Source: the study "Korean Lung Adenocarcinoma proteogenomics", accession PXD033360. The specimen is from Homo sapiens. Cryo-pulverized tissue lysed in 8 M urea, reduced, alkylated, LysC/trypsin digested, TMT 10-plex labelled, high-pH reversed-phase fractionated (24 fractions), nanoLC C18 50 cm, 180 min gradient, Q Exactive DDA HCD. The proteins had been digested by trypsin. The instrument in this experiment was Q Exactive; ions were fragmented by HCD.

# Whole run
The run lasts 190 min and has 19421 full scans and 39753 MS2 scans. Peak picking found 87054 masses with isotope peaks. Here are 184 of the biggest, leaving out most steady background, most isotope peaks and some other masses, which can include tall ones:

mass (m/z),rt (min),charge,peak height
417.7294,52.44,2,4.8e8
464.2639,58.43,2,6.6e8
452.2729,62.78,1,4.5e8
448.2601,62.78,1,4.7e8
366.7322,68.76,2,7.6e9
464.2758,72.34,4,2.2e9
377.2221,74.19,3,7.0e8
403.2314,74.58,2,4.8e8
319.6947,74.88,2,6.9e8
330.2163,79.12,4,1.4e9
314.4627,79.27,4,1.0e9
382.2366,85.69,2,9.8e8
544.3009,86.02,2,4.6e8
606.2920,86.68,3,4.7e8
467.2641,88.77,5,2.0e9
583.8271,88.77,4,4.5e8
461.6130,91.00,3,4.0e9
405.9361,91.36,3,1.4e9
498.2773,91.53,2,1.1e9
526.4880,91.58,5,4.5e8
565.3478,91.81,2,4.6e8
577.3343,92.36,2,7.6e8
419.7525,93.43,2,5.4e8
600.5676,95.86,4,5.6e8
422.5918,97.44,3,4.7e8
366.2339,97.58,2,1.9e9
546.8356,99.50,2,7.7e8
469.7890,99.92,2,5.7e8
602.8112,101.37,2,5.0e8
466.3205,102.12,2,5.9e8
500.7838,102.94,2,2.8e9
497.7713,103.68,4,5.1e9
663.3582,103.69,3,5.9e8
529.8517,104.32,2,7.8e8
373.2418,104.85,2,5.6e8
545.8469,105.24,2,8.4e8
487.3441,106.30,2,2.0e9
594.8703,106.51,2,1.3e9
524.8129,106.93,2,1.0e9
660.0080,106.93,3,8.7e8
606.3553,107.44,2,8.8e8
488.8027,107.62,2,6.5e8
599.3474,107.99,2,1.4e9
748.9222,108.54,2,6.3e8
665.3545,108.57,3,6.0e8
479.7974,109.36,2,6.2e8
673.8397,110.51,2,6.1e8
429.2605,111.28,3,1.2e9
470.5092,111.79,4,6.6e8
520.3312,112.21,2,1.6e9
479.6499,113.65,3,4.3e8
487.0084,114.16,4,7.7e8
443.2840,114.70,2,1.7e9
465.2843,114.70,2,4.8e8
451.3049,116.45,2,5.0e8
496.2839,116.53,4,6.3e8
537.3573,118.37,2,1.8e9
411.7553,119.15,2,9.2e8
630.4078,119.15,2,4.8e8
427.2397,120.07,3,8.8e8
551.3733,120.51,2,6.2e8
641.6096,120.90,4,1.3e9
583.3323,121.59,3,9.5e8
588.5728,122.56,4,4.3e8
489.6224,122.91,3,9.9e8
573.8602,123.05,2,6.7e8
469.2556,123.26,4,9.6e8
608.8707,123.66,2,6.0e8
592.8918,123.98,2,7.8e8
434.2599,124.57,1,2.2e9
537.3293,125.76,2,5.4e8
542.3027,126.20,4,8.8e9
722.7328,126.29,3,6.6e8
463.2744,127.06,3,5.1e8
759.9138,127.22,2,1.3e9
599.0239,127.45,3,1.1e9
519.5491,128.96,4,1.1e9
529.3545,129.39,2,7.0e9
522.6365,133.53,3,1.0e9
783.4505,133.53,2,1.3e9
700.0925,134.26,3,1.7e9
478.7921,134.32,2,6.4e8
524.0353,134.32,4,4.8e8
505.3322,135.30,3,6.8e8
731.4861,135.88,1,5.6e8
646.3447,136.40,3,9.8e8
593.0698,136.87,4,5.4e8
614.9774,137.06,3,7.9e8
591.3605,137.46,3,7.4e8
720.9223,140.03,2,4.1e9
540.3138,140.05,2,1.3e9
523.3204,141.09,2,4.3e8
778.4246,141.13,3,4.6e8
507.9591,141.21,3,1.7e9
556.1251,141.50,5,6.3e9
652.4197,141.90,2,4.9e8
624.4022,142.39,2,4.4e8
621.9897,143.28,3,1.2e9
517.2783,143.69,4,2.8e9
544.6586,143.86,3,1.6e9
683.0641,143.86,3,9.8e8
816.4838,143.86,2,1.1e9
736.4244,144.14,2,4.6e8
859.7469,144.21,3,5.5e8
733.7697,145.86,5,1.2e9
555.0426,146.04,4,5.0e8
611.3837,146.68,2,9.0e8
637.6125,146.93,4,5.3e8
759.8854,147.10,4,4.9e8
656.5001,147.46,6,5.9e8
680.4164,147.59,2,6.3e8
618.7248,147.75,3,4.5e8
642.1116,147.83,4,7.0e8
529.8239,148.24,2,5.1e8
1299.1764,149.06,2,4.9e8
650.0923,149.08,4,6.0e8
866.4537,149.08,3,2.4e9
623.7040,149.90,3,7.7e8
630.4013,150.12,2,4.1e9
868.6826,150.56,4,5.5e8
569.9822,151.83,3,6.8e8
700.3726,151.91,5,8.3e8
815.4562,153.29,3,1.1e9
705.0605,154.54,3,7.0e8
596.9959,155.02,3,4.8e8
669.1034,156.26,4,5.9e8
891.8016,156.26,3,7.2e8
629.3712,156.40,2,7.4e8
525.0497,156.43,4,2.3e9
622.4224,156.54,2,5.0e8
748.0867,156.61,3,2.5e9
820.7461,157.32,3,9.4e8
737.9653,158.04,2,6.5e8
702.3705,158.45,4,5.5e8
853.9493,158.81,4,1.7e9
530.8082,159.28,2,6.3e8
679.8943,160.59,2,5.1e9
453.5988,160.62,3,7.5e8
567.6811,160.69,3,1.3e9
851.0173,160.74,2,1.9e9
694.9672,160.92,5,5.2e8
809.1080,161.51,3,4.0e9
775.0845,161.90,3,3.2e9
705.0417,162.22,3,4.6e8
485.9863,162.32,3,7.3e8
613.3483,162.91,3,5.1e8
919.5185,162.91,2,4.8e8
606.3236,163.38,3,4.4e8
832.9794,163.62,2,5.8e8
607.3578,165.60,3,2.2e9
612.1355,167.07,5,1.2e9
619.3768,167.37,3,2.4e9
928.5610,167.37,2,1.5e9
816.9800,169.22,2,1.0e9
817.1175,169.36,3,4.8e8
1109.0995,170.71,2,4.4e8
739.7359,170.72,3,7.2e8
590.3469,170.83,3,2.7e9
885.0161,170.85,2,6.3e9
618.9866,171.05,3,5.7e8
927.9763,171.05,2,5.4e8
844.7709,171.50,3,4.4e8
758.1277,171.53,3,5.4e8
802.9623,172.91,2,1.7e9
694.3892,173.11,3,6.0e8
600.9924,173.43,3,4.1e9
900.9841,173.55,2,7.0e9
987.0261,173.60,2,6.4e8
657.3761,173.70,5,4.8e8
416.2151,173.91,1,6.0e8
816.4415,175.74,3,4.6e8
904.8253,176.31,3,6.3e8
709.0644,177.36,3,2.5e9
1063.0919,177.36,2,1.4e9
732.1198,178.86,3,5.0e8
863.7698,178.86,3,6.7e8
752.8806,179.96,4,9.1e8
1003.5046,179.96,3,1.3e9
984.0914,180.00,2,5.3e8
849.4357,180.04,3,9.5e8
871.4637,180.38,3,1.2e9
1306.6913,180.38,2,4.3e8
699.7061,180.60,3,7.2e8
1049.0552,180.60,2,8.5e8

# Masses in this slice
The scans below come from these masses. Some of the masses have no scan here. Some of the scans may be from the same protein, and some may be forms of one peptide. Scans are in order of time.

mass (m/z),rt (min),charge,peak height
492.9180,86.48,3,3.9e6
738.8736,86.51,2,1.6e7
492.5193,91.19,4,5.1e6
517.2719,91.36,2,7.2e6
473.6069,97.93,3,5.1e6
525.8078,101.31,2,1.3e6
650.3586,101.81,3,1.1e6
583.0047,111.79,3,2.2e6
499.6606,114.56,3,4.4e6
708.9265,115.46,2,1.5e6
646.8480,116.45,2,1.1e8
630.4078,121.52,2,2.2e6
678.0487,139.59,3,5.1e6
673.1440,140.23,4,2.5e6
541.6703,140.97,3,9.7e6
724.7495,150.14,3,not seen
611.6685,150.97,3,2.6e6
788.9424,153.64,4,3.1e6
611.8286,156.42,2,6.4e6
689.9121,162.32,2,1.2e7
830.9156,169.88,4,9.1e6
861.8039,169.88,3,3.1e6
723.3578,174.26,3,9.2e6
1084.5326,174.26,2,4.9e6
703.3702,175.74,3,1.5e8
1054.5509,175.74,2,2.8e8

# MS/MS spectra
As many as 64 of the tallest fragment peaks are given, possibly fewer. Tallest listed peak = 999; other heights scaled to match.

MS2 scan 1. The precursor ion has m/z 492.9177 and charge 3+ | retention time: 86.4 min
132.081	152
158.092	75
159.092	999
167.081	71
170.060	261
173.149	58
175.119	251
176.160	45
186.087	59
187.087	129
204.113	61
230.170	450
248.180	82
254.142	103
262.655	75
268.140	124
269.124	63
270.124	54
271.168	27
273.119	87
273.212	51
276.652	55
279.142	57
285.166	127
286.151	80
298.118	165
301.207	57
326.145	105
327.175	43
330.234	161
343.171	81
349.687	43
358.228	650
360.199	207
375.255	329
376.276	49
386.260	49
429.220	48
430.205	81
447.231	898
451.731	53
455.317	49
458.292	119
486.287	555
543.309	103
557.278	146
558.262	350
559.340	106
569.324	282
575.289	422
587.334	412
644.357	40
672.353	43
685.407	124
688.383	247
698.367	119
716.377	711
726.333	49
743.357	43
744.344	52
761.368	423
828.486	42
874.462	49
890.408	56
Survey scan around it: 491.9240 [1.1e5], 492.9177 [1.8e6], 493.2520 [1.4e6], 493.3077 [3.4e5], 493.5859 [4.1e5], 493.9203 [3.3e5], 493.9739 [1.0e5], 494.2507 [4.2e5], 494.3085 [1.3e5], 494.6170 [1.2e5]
Peak annotations: immonium W (159.09); y4 (447.23); b4 (716.38); b1 (358.23); b2 (486.29); tag ion (230.17); y6 (761.37); y5 (575.29); b3 (587.33); y5-NH3 (558.26); b3-H2O (569.32); y1 (175.12); a4 (688.38); y3 (360.20); a1 (330.23); y5-H2O (557.28); y2-H2O (285.17); b4-H2O (698.37); a2 (458.29); a3 (559.34); int(QSG) (273.12); y3-NH3 (343.17); y4-NH3 (430.21); y2-NH3 (286.15); y1-NH3 (158.09); int(GQ) (186.09); y5-H2O(2+) (279.14); y7 (890.41); y6-NH3 (744.34); y4-H2O (429.22); y6-H2O (743.36)
Sequence: (tmt)-QQTEWQSGQR
Certainty: 0.99
Protein: Apolipoprotein E (APOE, P02649)

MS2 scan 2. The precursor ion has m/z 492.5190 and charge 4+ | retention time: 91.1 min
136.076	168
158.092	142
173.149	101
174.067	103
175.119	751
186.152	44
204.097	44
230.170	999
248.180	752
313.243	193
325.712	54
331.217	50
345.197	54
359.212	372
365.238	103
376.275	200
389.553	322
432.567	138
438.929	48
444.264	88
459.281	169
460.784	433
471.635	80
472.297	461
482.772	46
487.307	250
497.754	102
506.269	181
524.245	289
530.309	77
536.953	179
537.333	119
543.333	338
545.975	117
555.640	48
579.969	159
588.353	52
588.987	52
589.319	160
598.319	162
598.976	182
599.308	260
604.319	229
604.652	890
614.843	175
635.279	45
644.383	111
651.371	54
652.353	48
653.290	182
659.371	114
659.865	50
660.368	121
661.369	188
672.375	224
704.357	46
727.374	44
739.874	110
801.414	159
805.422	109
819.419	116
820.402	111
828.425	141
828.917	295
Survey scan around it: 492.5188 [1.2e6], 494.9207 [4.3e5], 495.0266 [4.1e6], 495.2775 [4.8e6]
Peak annotations: tag ion (230.17); y1 (175.12); b2 (472.30); b1 (359.21); b3 (543.33); y7(3+) (389.55); y4 (524.25); b4 (672.38); y5 (653.29); y11(3+) (536.95); immonium Y (136.08); b11(3+) (598.32); b5 (801.41); y1-NH3 (158.09); y8(3+) (432.57); a4 (644.38); y10-NH3(2+) (739.87); a1 (331.22); b7(3+) (438.93); y9-NH3(2+) (704.36); y5-H2O (635.28)
Sequence: (tmt)-ELAEEK(tmt)REGYER
Certainty: 0.85
Runners-up: something else (prob. 0.15)
Protein: Ferritin light chain (FTL, P02792)

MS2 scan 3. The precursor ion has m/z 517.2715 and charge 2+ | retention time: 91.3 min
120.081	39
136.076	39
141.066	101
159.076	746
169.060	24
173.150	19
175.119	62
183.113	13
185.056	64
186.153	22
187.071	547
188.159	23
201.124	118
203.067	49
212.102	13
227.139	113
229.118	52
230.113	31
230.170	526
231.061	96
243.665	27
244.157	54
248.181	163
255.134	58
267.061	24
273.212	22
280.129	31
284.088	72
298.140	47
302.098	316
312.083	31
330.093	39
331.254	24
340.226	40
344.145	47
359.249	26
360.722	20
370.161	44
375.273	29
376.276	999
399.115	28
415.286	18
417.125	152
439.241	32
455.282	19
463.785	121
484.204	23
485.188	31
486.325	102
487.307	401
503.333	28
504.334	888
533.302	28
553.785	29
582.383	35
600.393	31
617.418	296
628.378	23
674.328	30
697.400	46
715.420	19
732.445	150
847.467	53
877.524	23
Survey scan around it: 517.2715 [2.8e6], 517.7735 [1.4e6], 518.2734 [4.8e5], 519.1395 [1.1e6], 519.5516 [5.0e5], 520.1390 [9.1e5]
Peak annotations: y1 (376.28); y2 (504.33); a2 (159.08); b2 (187.07); tag ion (230.17); y2-NH3 (487.31); b3 (302.10); y3 (617.42); b4 (417.13); y4 (732.45); int(DL-CO) (201.12); y2-H2O (486.33); int(DD) (231.06); b3-H2O (284.09); y5 (847.47); int(DL) (229.12); int(DD-CO) (203.07); int(DDL) (344.15); y3-NH3 (600.39); b4-H2O (399.12); y1-NH3 (359.25); b2-H2O (169.06); y4-NH3 (715.42)
Sequence: DADDLQK(tmt)
Certainty: 0.98
Protein: Apolipoprotein E (APOE, P02649)

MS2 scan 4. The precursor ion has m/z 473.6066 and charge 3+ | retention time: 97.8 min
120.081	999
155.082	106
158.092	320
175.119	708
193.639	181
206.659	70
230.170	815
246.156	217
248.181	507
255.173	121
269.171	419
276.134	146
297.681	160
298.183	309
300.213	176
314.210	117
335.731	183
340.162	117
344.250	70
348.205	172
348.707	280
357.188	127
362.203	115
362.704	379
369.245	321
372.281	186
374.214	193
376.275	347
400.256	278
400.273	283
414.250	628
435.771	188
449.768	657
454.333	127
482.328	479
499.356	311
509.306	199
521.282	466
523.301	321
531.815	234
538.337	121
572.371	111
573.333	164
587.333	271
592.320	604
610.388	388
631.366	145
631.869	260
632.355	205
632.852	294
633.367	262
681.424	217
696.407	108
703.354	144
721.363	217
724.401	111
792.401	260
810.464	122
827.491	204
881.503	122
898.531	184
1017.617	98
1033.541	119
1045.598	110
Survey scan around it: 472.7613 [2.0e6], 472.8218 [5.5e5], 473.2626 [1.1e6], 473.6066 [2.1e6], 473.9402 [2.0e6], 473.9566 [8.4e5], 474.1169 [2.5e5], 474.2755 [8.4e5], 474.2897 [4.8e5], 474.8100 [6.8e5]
Peak annotations: immonium F (120.08); tag ion (230.17); y1 (175.12); b6(2+) (449.77); b5(2+) (414.25); y5 (592.32); b2-NH3 (482.33); y4 (521.28); b3-NH3 (610.39); b7(2+) (523.30); y1-NH3 (158.09); b2 (499.36); b8(2+) (587.33); y7 (792.40); y6 (721.36); y2 (246.16); b4-NH3 (681.42); b5 (827.49); y3 (374.21); b6 (898.53); b1(2+) (193.64); int(FQ) (276.13); y6-H2O (703.35); y3-NH3 (357.19); b5-NH3 (810.46); b6-NH3 (881.50); y9 (1033.54); b3(2+) (314.21); b7 (1045.60)
Sequence: (tmt)-RLQAEAFQAR
Certainty: 0.99
Protein: Apolipoprotein E (APOE, P02649)

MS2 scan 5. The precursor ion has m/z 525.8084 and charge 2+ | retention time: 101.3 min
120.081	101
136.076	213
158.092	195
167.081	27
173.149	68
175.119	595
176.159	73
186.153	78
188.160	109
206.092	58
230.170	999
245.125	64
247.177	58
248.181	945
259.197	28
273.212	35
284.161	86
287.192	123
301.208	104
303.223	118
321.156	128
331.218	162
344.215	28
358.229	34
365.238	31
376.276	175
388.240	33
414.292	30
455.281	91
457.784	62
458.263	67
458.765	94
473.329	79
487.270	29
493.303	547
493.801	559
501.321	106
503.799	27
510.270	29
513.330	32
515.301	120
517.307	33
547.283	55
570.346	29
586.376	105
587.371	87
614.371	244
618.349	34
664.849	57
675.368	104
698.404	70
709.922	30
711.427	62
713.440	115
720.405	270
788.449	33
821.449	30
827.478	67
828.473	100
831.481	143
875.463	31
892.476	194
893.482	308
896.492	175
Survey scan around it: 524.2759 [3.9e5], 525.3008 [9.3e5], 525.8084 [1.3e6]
Peak annotations: tag ion (230.17); y1 (175.12); y6 (720.41); b4 (614.37); immonium Y (136.08); y1-NH3 (158.09); b1 (331.22); y2-NH3 (321.16); b3 (515.30); a1 (303.22); b5 (713.44); a4 (586.38); int(PSV) (284.16)
Sequence: (tmt)-TPSVVYR
Certainty: 0.95
Protein: HEAT repeat-containing protein 5A (HEATR5A, Q86XA9)

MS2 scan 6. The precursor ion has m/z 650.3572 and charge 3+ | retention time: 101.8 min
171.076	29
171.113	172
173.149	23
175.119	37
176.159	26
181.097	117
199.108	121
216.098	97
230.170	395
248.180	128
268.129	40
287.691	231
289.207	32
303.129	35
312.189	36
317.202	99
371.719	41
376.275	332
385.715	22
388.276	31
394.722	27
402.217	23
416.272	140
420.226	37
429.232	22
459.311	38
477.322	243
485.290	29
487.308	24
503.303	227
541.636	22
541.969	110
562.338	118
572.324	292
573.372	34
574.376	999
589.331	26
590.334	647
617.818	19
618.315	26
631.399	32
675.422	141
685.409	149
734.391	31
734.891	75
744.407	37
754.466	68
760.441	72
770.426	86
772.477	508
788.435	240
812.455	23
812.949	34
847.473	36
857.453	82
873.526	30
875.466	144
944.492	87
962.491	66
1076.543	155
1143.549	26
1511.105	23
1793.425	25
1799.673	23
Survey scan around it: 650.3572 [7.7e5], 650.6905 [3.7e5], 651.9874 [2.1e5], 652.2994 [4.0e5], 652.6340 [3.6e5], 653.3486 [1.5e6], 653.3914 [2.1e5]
Peak annotations: y3 (574.38); b4 (590.33); y5 (772.48); tag ion (230.17); y1 (376.28); b4-H2O (572.32); y2 (477.32); b6 (788.44); y3(2+) (287.69); b3 (503.30); int(PT-CO) (171.11); b9 (1076.54); b7 (875.47); y4 (675.42); b2 (416.27); int(PT) (199.11); a4 (562.34); int(PT-H2O) (181.10); b1 (317.20); int(NT) (216.10); b8-H2O (944.49); b6-H2O (770.43); b7-H2O (857.45); a6 (760.44); y5-H2O (754.47); b8 (962.49); y2-H2O (459.31); a7 (847.47); int(SNT) (303.13); a1 (289.21); a2 (388.28); y6 (873.53); b3-H2O (485.29)
Sequence: (tmt)-SVSSPTSSNTPTPTK(tmt)
Certainty: 0.99
Protein: Cytospin-B (SPECC1, Q5M775)

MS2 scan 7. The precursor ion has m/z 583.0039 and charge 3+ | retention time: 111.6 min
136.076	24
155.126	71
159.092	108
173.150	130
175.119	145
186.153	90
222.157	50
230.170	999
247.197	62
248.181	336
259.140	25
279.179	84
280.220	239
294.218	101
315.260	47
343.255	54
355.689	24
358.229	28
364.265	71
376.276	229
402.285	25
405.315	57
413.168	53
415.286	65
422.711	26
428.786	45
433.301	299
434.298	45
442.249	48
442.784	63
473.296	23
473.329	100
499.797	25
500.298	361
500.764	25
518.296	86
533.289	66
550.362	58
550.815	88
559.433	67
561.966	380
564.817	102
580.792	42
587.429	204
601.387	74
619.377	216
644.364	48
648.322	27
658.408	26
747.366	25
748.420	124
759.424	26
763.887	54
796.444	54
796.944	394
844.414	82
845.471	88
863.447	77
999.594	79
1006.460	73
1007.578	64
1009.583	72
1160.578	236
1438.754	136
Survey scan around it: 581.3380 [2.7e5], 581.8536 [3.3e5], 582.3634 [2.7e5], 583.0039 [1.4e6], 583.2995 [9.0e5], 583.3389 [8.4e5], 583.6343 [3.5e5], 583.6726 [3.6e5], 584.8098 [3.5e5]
Peak annotations: tag ion (230.17); b5(2+) (500.30); y2 (433.30); y8 (1160.58); y1 (376.28); y3 (619.38); b1 (587.43); y4 (748.42); immonium W (159.09); b6(2+) (564.82); b1(2+) (294.22); b5 (999.59); y5 (863.45); a1 (559.43); y2-H2O (415.29); b4(2+) (442.78); int(PAED) (413.17); y8(2+) (580.79)
Sequence: (tmt)-K(tmt)PAEDEWGK(tmt)
Certainty: 0.99
Protein: Ferritin light chain (FTL, P02792)

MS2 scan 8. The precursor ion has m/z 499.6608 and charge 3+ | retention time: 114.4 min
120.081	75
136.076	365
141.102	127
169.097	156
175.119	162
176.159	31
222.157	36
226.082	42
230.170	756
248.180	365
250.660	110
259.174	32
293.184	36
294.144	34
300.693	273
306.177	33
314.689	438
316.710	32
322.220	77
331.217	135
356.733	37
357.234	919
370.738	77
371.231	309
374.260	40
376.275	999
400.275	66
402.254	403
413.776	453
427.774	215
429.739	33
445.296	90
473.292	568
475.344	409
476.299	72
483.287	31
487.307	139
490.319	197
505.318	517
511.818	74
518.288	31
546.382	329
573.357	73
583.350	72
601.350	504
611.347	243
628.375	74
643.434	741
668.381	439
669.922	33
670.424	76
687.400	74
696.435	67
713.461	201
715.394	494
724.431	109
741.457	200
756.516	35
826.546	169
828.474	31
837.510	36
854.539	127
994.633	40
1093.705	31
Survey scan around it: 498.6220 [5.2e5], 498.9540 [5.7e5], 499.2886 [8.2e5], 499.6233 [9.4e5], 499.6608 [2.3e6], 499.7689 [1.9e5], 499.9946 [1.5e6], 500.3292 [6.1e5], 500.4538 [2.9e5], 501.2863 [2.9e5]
Peak annotations: y1 (376.28); tag ion (230.17); y4 (643.43); b3(2+) (314.69); y2 (475.34); y3 (546.38); b4(2+) (371.23); b3-NH3 (611.35); b5(2+) (427.77); a4 (713.46); b4 (741.46); a5 (826.55); b5 (854.54); b2(2+) (250.66); b4-NH3 (724.43); y4(2+) (322.22); b7(2+) (511.82); b3 (628.38); b6(2+) (476.30); b5-NH3 (837.51); y5 (756.52); b3-NH3(2+) (306.18); b2-NH3 (483.29)
Sequence: (tmt)-RNQLLPAVK(tmt)
Certainty: 0.99
Protein: CCR4-NOT transcription complex subunit 10 (CNOT10, Q9H9A5)
Probably co-isolated: (tmt)-TAAQNLYEK(tmt)/3 at m/z 499.29, with b2 (402.25); b3 (473.29); y2 (505.32); b4 (601.35); y3 (668.38); b5 (715.39); b6 (828.47)

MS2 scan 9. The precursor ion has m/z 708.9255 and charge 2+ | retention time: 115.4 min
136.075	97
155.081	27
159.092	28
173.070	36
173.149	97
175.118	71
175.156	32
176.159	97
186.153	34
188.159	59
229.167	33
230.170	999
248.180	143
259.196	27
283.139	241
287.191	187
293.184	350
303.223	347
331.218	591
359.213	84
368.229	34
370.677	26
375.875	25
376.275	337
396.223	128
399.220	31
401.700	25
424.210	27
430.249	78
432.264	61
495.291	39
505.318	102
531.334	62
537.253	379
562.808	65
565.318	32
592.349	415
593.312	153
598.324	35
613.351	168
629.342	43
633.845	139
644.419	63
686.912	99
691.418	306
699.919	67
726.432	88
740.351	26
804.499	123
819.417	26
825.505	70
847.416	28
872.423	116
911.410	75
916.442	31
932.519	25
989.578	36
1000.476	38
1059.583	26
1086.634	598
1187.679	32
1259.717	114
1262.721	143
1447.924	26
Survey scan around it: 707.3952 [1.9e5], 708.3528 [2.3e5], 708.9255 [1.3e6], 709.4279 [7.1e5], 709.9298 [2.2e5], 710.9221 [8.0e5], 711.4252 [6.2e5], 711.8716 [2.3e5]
Peak annotations: tag ion (230.17); y8 (1086.63); b1 (331.22); y3 (592.35); a1 (303.22); y1 (376.28); y4 (691.42); int(PGQ) (283.14); b4 (613.35); int(PGQI) (396.22); y5 (804.50); y2 (505.32); b5 (726.43); b6 (825.51); prec-H2O(2+) (699.92); y7(2+) (495.29); y7 (989.58); int(PG) (155.08)
Sequence: (tmt)-TPGQIVSEK(tmt)
Certainty: 0.99
Protein: Glutamyl-tRNA(Gln) amidotransferase subunit B, mitochondrial (GATB, O75879)

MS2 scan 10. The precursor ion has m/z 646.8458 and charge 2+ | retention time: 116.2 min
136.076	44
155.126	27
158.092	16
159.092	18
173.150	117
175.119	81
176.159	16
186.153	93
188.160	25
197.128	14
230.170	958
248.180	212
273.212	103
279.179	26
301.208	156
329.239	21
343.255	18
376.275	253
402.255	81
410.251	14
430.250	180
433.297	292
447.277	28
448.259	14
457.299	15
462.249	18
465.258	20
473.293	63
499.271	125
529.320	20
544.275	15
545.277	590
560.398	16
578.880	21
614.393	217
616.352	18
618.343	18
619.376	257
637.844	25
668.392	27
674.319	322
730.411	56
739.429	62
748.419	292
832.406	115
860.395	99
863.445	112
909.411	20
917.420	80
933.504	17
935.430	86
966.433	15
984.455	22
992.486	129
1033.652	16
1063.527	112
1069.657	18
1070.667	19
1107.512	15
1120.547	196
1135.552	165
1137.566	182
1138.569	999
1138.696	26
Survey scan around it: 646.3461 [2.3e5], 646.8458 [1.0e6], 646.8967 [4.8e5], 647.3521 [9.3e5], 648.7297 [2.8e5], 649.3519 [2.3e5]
Compared with scan 7, the neutral mass is about 454.31 Da lighter. Shared peaks include that scan's y1, y2, y3, y4 and y5. Moved by the same mass: that scan's b5 to 545.28 (b3 here).
Peak annotations: tag ion (230.17); b3 (545.28); b4 (674.32); y4 (748.42); y2 (433.30); y3 (619.38); y1 (376.28); b2 (430.25); b1 (301.21); y6 (992.49); a5 (832.41); y5 (863.45); a1 (273.21); b5 (860.40); a2 (402.26); b6 (917.42); y4-H2O (730.41); prec-H2O(2+) (637.84); immonium W (159.09)
Sequence: (tmt)-AEDEWGK(tmt)
Certainty: 0.99
Protein: Ferritin light chain (FTL, P02792)

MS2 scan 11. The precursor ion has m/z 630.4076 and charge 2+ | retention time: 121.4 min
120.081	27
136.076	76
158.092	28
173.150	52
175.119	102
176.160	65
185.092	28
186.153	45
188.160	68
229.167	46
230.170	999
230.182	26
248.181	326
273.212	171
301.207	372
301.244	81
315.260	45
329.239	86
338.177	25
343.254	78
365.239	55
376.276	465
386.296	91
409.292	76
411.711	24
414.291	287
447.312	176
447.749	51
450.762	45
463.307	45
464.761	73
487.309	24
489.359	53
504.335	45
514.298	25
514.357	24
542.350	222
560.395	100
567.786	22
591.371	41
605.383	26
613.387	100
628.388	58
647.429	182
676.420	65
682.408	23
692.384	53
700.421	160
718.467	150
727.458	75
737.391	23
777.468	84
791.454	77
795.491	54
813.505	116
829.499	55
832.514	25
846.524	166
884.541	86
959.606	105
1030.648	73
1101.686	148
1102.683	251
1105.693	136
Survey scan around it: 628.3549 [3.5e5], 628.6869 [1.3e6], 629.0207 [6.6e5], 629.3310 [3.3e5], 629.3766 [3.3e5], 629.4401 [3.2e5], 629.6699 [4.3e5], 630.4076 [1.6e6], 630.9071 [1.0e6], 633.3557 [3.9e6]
Peak annotations: tag ion (230.17); y1 (376.28); b1 (301.21); b2 (414.29); b3 (542.35); y4 (647.43); y2 (447.31); a1 (273.21); y6 (846.52); b5 (700.42); y5 (718.47); b6 (813.51); y7 (959.61); b4 (613.39); y3 (560.40); a2 (386.30); b7 (884.54); y6-NH3 (829.50); b6-H2O (795.49); a3 (514.36); b5-H2O (682.41)
Sequence: (tmt)-AIQASLAK(tmt)
Certainty: 0.95
Protein: ATP-binding cassette sub-family B member 6 (ABCB6, Q9NP58)

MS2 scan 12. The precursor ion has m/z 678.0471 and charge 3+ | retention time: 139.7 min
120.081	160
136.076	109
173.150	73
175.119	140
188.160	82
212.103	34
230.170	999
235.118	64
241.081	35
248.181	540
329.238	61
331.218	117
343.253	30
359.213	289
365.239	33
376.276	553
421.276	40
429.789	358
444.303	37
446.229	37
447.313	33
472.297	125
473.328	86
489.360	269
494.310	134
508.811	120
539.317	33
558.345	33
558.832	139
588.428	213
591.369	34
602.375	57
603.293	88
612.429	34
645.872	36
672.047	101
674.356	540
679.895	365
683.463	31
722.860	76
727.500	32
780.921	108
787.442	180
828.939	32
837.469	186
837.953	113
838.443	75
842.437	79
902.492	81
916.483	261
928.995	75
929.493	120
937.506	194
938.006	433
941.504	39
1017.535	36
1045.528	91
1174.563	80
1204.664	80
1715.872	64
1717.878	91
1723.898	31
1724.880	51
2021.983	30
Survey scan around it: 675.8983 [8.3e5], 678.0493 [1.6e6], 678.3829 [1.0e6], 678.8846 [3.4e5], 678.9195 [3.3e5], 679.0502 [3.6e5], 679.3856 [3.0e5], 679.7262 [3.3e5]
Peak annotations: tag ion (230.17); y1 (376.28); b4 (674.36); y9(2+) (679.90); y5(2+) (429.79); b1 (359.21); y2 (489.36); b6 (916.48); y3 (588.43); y12(2+) (837.47); b5 (787.44); y7(2+) (558.83); y6(2+) (494.31); b2 (472.30); a1 (331.22); y11(2+) (780.92); prec-H2O(3+) (672.05); b7 (1045.53); b8 (1174.56); b10(2+) (722.86); y5-NH3(2+) (421.28); a2 (444.30); a7 (1017.54); y4-NH3 (727.50); b12(2+) (828.94)
Sequence: (tmt)-ELSDLEEENRVLK(tmt)
Certainty: 0.99
Protein: Cytospin-B (SPECC1, Q5M775)

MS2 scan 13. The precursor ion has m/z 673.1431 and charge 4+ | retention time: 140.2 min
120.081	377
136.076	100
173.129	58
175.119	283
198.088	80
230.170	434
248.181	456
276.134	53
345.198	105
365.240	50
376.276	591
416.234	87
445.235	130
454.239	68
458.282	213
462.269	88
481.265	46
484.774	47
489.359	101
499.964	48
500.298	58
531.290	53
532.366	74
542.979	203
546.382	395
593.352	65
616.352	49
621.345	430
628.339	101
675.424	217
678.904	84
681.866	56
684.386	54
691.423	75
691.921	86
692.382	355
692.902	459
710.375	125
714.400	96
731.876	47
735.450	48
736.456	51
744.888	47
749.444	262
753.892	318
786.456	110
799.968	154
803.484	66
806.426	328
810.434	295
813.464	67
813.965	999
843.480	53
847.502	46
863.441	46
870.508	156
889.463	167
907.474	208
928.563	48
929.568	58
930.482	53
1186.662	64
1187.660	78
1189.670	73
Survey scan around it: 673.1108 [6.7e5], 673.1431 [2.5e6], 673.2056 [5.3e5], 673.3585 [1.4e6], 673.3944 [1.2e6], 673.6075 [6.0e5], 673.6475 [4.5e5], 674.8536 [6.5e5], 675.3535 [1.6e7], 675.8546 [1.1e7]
Peak annotations: b10(2+) (813.97); y1 (376.28); b8(2+) (692.90); tag ion (230.17); y3 (546.38); immonium F (120.08); b9(2+) (749.44); y4 (675.42); b10(3+) (542.98); b11(2+) (870.51); y5-NH3 (786.46); y2 (489.36); b8(3+) (462.27); y5 (803.48); b9(3+) M+1 (500.30); b8-NH3(2+) (684.39); int(FQ) (276.13); b9(3+) (499.96)
Sequence: (tmt)-RK(tmt)PENTAELEIFQEGIK(tmt)
Certainty: 0.99
Protein: HEAT repeat-containing protein 5A (HEATR5A, Q86XA9)

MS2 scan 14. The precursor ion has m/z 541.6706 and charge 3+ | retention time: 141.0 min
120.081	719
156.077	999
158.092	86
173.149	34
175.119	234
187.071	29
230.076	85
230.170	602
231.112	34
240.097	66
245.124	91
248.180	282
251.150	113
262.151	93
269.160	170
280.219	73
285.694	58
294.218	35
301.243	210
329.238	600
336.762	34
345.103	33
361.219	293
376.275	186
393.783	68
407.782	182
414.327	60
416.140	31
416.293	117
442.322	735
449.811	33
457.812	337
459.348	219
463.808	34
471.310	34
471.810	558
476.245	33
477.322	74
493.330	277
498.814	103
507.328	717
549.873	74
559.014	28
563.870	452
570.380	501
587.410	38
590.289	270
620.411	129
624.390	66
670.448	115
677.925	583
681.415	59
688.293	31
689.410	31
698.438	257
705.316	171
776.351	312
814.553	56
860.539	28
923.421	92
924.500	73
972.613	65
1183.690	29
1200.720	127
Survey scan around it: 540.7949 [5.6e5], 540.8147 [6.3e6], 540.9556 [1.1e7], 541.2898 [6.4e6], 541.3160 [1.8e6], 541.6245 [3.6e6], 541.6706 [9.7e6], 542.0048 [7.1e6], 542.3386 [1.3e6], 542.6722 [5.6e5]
Peak annotations: y1 (156.08); b5(2+) (507.33); tag ion (230.17); b8(2+) (677.93); b4(2+) (471.81); b6(2+) (563.87); b3(2+) (407.78); y2 (269.16); b7(2+) (620.41); y2-H2O (251.15); b5-NH3(2+) (498.81); b3 (814.55); b1(2+) (294.22)
Sequence: (tmt)-K(tmt)LNQALLDLH
Certainty: 0.99
Protein: Ferritin light chain (FTL, P02792)

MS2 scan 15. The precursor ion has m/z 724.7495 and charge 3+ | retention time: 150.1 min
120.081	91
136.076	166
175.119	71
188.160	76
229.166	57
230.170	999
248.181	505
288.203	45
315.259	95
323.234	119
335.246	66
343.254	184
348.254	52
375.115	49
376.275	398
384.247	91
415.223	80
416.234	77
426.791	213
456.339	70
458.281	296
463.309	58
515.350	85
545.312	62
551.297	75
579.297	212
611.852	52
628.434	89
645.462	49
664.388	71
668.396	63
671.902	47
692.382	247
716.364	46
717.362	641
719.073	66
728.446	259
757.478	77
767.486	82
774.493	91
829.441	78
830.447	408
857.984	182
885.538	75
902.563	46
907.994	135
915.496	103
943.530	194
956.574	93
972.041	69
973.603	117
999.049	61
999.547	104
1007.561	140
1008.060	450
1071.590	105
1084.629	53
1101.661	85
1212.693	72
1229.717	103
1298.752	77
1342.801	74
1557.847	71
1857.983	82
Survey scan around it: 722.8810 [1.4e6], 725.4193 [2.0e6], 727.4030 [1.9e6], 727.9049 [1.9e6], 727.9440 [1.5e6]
Peak annotations: tag ion (230.17); b5 (717.36); b6 (830.45); y1 (376.28); b2 (458.28); y10(2+) (728.45); b7 (943.53); b1 (343.25); y13(2+) (857.98); y3(2+) (323.23); y6 (973.60); b8 (1071.59); y8 (1229.72); y14(2+) (915.50); a1 (315.26); y6-NH3 (956.57); y3-NH3 (628.43); y2-NH3 (515.35); y7 (1101.66); y4-NH3 (757.48); y5-NH3 (885.54); y9 (1342.80); y8-NH3 (1212.69); prec-NH3(3+) (719.07); b3 (545.31); y7-NH3 (1084.63); y3 (645.46); int(DSGD) (375.12); y9(2+) (671.90); y5 (902.56)
Sequence: (tmt)-LDSGDLLQQAQEIRK(tmt)
Certainty: 0.99
Protein: Nicotinate phosphoribosyltransferase (NAPRT, Q6XQN6)

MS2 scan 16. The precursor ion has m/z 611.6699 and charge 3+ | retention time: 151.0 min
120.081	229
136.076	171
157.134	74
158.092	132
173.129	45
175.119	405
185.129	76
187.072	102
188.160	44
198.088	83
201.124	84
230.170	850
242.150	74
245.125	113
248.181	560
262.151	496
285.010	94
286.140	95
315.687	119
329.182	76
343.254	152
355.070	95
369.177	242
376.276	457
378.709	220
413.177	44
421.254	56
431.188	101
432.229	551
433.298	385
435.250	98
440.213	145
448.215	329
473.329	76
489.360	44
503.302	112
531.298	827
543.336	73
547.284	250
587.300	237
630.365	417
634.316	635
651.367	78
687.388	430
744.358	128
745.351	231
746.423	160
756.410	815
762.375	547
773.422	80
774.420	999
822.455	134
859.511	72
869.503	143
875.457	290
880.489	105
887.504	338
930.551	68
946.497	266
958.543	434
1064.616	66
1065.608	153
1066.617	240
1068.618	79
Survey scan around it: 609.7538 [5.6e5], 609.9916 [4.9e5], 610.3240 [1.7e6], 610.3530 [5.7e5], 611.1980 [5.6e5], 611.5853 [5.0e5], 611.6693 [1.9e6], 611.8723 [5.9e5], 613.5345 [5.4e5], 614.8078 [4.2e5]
Peak annotations: b6 (774.42); tag ion (230.17); b3 (531.30); b6-H2O (756.41); y6 (634.32); b2 (432.23); y7 (762.38); y2 (262.15); b8 (958.54); b5 (687.39); b4 (630.37); y1 (175.12); b7 (887.50); y4 (448.22); y8 (875.46); y9 (946.50); y5 (547.28); y7-NH3 (745.35); a6 (746.42); y1-NH3 (158.09); y7-H2O (744.36); y2-NH3 (245.13); a3 (503.30); int(GE) (187.07); y4-NH3 (431.19); int(VGE) (286.14); int(SL) (201.12); int(LA) (185.13); int(LQS) (329.18); int(LA-CO) (157.13); int(LQ) (242.15); a7 (859.51); a8 (930.55); int(SL-CO) (173.13)
Sequence: (tmt)-SDVVGSLALQSVGESR
Certainty: 0.99
Protein: NGFI-A-binding protein 1 (NAB1, Q13506)

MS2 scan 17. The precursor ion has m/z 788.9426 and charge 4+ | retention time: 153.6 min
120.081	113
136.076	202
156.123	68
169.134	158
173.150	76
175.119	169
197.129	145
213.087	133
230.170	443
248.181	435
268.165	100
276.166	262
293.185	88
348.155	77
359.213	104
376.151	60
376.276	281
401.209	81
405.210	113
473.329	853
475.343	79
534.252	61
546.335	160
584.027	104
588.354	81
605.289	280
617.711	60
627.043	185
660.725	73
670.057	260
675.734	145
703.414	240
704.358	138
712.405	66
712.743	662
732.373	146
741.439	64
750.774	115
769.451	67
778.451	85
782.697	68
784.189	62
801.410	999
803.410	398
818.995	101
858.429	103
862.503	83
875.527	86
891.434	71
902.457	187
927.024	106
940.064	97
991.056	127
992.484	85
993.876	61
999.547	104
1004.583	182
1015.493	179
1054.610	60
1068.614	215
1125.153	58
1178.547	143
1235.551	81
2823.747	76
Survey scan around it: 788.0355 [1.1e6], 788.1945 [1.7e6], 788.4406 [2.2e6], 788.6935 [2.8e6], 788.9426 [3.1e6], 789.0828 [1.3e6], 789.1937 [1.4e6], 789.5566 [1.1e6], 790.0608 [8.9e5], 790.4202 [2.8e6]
Peak annotations: y7 (801.41); b12(3+) (712.74); tag ion (230.17); y5 (605.29); y2 (276.17); b11(3+) (670.06); b12(2+) (1068.61); immonium Y (136.08); y8 (902.46); b10(3+) (627.04); b11(2+) (1004.58); y1 (175.12); b8(3+) (546.34); int(PV-CO) (169.13); int(PV) (197.13); y6 (704.36); y3 (405.21); b1 (359.21); b9(3+) (584.03); b8(2+) (819.00); int(PVA) (268.17); b10(2+) (940.06); y7(2+) (401.21); prec-NH3(4+) (784.19); y4 (534.25); b13(2+) (1125.15)
Sequence: (tmt)-ELK(tmt)AYK(tmt)SELEEQLTPVAEETR at M+2
Certainty: 0.99
Protein: Apolipoprotein E (APOE, P02649)

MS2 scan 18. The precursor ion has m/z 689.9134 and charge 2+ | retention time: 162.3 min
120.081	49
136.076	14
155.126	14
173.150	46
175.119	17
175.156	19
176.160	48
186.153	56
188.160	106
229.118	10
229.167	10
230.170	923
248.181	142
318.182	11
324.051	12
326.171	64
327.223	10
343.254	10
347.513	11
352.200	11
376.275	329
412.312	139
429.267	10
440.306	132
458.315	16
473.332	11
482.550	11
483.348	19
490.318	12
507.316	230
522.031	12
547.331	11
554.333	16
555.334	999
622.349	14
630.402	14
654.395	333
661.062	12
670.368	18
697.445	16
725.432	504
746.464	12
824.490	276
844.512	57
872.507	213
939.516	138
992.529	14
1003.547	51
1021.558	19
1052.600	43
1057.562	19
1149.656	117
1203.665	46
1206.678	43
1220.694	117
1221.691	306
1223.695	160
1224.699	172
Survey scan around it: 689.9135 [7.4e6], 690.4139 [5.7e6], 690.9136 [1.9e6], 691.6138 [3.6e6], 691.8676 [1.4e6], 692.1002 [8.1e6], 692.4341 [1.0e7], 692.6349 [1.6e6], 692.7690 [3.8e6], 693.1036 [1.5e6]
Peak annotations: b3 (555.33); tag ion (230.17); b5 (725.43); y1 (376.28); y5 (824.49); y2 (507.32); b6 (872.51); a2 (412.31); y6 (939.52); b2 (440.31); a6 (844.51); b7 (1003.55); immonium F (120.08); y7 (1052.60); a5 (697.45); int(VAF) (318.18); b1 (327.22); int(LD) (229.12)
Sequence: (tmt)-PLDVAFMK(tmt)
Certainty: 0.99
Protein: Septin-2 (SEPTIN2, Q15019)

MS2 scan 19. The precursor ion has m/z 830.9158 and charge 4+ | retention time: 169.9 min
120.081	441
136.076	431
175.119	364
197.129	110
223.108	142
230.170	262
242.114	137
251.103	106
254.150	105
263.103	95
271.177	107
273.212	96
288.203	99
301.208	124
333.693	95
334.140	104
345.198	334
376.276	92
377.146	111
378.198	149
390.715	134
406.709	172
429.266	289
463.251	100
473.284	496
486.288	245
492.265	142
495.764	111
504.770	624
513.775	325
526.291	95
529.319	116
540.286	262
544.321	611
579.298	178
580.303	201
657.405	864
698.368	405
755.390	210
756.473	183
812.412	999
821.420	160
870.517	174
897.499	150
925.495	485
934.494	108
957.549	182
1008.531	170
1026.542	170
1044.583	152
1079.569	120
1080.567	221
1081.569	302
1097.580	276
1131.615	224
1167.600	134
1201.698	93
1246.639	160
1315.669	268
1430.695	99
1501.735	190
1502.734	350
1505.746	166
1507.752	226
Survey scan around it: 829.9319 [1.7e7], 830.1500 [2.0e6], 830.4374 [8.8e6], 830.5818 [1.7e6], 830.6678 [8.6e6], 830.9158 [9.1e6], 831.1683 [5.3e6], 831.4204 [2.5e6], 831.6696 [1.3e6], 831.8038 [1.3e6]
Peak annotations: b7 (812.41); y6 (657.41); y5 (544.32); y4 (473.28); b8 (925.50); immonium F (120.08); immonium Y (136.08); b5 (698.37); y1 (175.12); b10-H2O M+2 (1081.57); b2 (429.27); b10 (1097.58); tag ion (230.17); b3 (486.29); y15 (1507.75); y11 (1131.62); b10-H2O M+1 (1080.57); b6 (755.39); y7 (756.47); y9 (957.55); y8 (870.52); b9-H2O (1008.53); b9 (1026.54); y12 (1246.64); y10 (1044.58); a8 (897.50); int(YS-CO) (223.11); b1 (301.21); b10-H2O (1079.57); int(GGFD) (377.15); y2-NH3 (271.18); int(YS) (251.10); y2 (288.20); a1 (273.21); int(FD) (263.10)
Sequence: (tmt)-AQGPDGGLTASTYSYLGGFDSSSNVLAGQLR at M+2
Certainty: 0.99
Protein: Nicotinate phosphoribosyltransferase (NAPRT, Q6XQN6)

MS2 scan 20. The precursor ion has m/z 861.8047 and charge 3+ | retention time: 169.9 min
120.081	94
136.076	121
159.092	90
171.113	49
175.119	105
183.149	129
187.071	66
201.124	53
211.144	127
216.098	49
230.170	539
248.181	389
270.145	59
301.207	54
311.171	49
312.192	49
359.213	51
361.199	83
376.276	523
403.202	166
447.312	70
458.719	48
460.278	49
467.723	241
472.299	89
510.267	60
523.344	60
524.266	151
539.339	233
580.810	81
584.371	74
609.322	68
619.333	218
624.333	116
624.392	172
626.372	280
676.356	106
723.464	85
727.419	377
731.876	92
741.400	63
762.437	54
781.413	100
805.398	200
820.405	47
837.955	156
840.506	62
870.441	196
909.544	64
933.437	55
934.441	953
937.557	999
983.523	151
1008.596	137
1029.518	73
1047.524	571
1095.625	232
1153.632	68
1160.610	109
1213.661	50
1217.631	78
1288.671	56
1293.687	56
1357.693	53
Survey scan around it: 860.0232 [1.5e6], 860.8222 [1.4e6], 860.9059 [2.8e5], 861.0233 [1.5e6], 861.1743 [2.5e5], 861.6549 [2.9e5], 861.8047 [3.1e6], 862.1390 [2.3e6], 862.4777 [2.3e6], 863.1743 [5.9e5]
Peak annotations: y6 (937.56); b6 (934.44); b7 (1047.52); tag ion (230.17); y1 (376.28); y4 (727.42); y3 (626.37); y2 (539.34); y8 (1095.63); b3 (619.33); b5 (805.40); b6-CH4SO (870.44); b7-CH4SO (983.52); y7 (1008.60); int(PL-CO) (183.15); int(PL) (211.14); immonium Y (136.08); b8 (1160.61); b4 (676.36); b2 (472.30); b9 (1217.63); b7-H2O (1029.52); b9-CH4SO (1153.63); int(GE) (187.07); b5-CH4SO (741.40); y5 (840.51); b10 (1288.67); b11-H2O (1357.69); int(SL) (201.12); b1 (359.21); y6-H2O(2+) (460.28); int(LG) (171.11); int(GAS) (216.10); int(PLT) (312.19)
Sequence: (tmt)-ELM(ox)GEEILGASLSAPLTSYK(tmt)
Certainty: 0.99
Protein: Leucine--tRNA ligase, cytoplasmic (LARS1, Q9P2J5)

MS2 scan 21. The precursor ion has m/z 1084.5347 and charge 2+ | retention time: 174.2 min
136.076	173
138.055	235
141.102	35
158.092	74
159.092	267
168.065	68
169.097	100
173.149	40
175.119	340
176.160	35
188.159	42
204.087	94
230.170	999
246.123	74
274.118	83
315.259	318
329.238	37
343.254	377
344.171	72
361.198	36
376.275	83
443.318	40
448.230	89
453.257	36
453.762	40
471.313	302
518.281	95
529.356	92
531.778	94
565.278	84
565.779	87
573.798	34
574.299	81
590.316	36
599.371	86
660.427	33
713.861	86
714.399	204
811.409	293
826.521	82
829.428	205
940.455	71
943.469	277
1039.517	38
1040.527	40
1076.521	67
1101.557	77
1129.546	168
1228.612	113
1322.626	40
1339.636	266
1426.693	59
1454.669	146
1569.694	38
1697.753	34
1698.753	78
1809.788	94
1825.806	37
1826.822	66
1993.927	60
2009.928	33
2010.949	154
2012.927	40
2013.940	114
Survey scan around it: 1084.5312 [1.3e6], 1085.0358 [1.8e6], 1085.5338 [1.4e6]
Peak annotations: tag ion (230.17); b1 (343.25); y1 (175.12); a1 (315.26); b2 (471.31); y6 (811.41); b6 (943.47); immonium W (159.09); y10 (1339.64); b5 (829.43); b4 (714.40); immonium Y (136.08); b7 (1129.55); y11 (1454.67); b8 (1228.61); y3 (448.23); b3 (599.37); int(SW) (274.12); a7 (1101.56); y1-NH3 (158.09); int(SW-CO) (246.12); y2-NH3 (344.17); y7 (940.46); y14 M+1 (1826.82); y8 M+1 (1040.53); a2 (443.32); y10-NH3 (1322.63); y8 (1039.52); y12 (1569.69); y14 (1825.81); y2 (361.20); y13 (1697.75)
Sequence: (tmt)-LQQDDNWVESYLSWR
Certainty: 0.99
Protein: Motile sperm domain-containing protein 2 (MOSPD2, Q8NHP6)

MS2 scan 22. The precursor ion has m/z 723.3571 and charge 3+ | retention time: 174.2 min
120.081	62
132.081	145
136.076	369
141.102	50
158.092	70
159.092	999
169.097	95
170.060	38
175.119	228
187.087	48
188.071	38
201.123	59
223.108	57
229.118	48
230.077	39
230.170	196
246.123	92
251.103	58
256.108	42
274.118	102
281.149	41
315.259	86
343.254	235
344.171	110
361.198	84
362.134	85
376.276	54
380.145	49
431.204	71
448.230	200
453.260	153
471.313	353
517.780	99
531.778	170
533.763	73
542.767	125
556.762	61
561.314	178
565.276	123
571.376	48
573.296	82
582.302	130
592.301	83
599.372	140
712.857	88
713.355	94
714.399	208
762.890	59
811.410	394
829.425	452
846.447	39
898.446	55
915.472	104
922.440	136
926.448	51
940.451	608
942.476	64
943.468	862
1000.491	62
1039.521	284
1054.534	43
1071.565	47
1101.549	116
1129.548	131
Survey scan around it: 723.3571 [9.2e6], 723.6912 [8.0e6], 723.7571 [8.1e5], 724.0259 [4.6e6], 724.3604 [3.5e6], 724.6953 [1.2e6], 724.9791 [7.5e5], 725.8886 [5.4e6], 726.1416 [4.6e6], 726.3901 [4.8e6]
The same neutral mass as scan 21, in a different charge state and at about the same time. The peaks in common include that scan's b6, b7, y1, y2, y3, y6, y7 and y8.
Peak annotations: immonium W (159.09); b6 (943.47); y7 (940.45); b5 (829.43); y6 (811.41); immonium Y (136.08); b2 (471.31); y8 (1039.52); b1 (343.25); y1 (175.12); b4 (714.40); y3 (448.23); tag ion (230.17); y4 (561.31); b3 (599.37); y7-H2O (922.44); b7 (1129.55); a7 (1101.55); y2-NH3 (344.17); a6 (915.47); int(SW) (274.12); int(SW-CO) (246.12); a1 (315.26); int(ESY-H2O) (362.13); y2 (361.20); y3-NH3 (431.20); y1-NH3 (158.09); int(LS) (201.12); int(SY) (251.10); int(SY-CO) (223.11); b6-NH3 (926.45); int(ESY) (380.15); a3 (571.38); int(VE) (229.12); int(SW-H2O) (256.11); int(DN) (230.08)
Sequence: (tmt)-LQQDDNWVESYLSWR
Certainty: 0.99
Protein: Motile sperm domain-containing protein 2 (MOSPD2, Q8NHP6)

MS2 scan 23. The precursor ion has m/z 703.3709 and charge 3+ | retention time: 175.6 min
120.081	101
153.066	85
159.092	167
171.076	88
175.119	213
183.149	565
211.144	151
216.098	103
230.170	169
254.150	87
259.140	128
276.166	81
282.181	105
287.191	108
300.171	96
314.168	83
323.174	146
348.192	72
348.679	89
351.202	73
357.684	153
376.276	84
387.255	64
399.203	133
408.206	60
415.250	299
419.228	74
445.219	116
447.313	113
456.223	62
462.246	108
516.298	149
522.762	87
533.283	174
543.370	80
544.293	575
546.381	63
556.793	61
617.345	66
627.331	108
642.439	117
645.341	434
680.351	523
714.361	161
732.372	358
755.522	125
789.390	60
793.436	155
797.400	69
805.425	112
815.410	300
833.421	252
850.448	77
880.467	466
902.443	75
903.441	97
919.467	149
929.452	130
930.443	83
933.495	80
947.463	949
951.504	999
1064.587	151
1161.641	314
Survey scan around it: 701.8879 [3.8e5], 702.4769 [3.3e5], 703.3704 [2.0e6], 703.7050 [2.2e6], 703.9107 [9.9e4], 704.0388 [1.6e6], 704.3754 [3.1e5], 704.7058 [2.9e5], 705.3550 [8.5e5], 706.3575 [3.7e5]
Peak annotations: y8 (951.50); b7 (947.46); b3 (544.29); int(PI-CO) (183.15); y5 (680.35); y7 (880.47); b4 (645.34); b5 (732.37); y10 (1161.64); b6-H2O (815.41); b2 (415.25); b6 (833.42); y1 (175.12); y4 (533.28); tag ion (230.17); immonium W (159.09); b5-H2O (714.36); y6 (793.44); y9 (1064.59); int(PI) (211.14); a7 (919.47); a3 (516.30); b7-H2O (929.45); y2-NH3 (259.14); y3-NH3 (445.22); a6 (805.43); y3 (462.25); b4-H2O (627.33); b1 (287.19); int(PIA) (282.18); int(TN) (216.10); immonium F (120.08); b7-NH3 (930.44); y2 (276.17); y8-H2O (933.50); int(ASIF) (419.23); int(SIF) (348.19); a4 (617.35); a2 (387.26)
Sequence: (tmt)-GQETSTNPIASIFAWTR
Certainty: 0.99
Protein: Isocitrate dehydrogenase [NADP] cytoplasmic (IDH1, O75874)

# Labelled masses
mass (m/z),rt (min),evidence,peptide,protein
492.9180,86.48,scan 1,(tmt)-QQTEWQSGQR,APOE
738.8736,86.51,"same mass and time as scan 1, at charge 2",(tmt)-QQTEWQSGQR,APOE
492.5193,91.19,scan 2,(tmt)-ELAEEK(tmt)REGYER,FTL
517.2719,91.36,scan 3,DADDLQK(tmt),APOE
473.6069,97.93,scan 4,(tmt)-RLQAEAFQAR,APOE
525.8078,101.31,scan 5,(tmt)-TPSVVYR,HEATR5A
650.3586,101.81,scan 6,(tmt)-SVSSPTSSNTPTPTK(tmt),SPECC1
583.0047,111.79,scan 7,(tmt)-K(tmt)PAEDEWGK(tmt),FTL
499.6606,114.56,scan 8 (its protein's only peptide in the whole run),(tmt)-RNQLLPAVK(tmt),CNOT10 (rests on one peptide)
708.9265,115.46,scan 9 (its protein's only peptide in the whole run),(tmt)-TPGQIVSEK(tmt),GATB (rests on one peptide)
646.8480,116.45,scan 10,(tmt)-AEDEWGK(tmt),FTL
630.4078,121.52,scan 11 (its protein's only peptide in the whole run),(tmt)-AIQASLAK(tmt),ABCB6 (rests on one peptide)
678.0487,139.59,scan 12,(tmt)-ELSDLEEENRVLK(tmt),SPECC1
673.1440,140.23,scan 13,(tmt)-RK(tmt)PENTAELEIFQEGIK(tmt),HEATR5A
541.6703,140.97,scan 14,(tmt)-K(tmt)LNQALLDLH,FTL
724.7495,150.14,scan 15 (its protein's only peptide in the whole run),(tmt)-LDSGDLLQQAQEIRK(tmt),NAPRT (rests on one peptide)
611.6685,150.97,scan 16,(tmt)-SDVVGSLALQSVGESR,NAB1
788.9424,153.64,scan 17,(tmt)-ELK(tmt)AYK(tmt)SELEEQLTPVAEETR at M+2,APOE
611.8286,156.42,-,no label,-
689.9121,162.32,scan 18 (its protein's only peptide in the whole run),(tmt)-PLDVAFMK(tmt),SEPTIN2 (rests on one peptide)
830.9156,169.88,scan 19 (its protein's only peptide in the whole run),(tmt)-AQGPDGGLTASTYSYLGGFDSSSNVLAGQLR at M+2,NAPRT (rests on one peptide)
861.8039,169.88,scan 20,(tmt)-ELM(ox)GEEILGASLSAPLTSYK(tmt),LARS1
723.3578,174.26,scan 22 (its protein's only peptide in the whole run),(tmt)-LQQDDNWVESYLSWR,MOSPD2 (rests on one peptide)
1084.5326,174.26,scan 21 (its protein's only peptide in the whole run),(tmt)-LQQDDNWVESYLSWR,MOSPD2 (rests on one peptide)
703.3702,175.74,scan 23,(tmt)-GQETSTNPIASIFAWTR,IDH1
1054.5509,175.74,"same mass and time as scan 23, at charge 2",(tmt)-GQETSTNPIASIFAWTR,IDH1

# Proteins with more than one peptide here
- Scans 1, 3, 4 and 17: 4 peptides of Apolipoprotein E (APOE, P02649). These scans cover residues 34-43, 88-108, 169-175 and 269-278 of its 317 residues.
- Scans 2, 7, 10 and 14: 4 peptides of Ferritin light chain (FTL, P02792). These scans cover residues 54-65, 84-92 and 106-115 of its 175 residues.
- Scans 5 and 13: 2 peptides of HEAT repeat-containing protein 5A (HEATR5A, Q86XA9). These scans cover residues 662-668 and 1909-1925 of its 2040 residues.
- Scans 6 and 12: 2 peptides of Cytospin-B (SPECC1, Q5M775). These scans cover residues 131-145 and 239-251 of its 1068 residues.
- Scans 15 and 19: 2 peptides of Nicotinate phosphoribosyltransferase (NAPRT, Q6XQN6). These scans cover residues 173-203 and 319-333 of its 538 residues.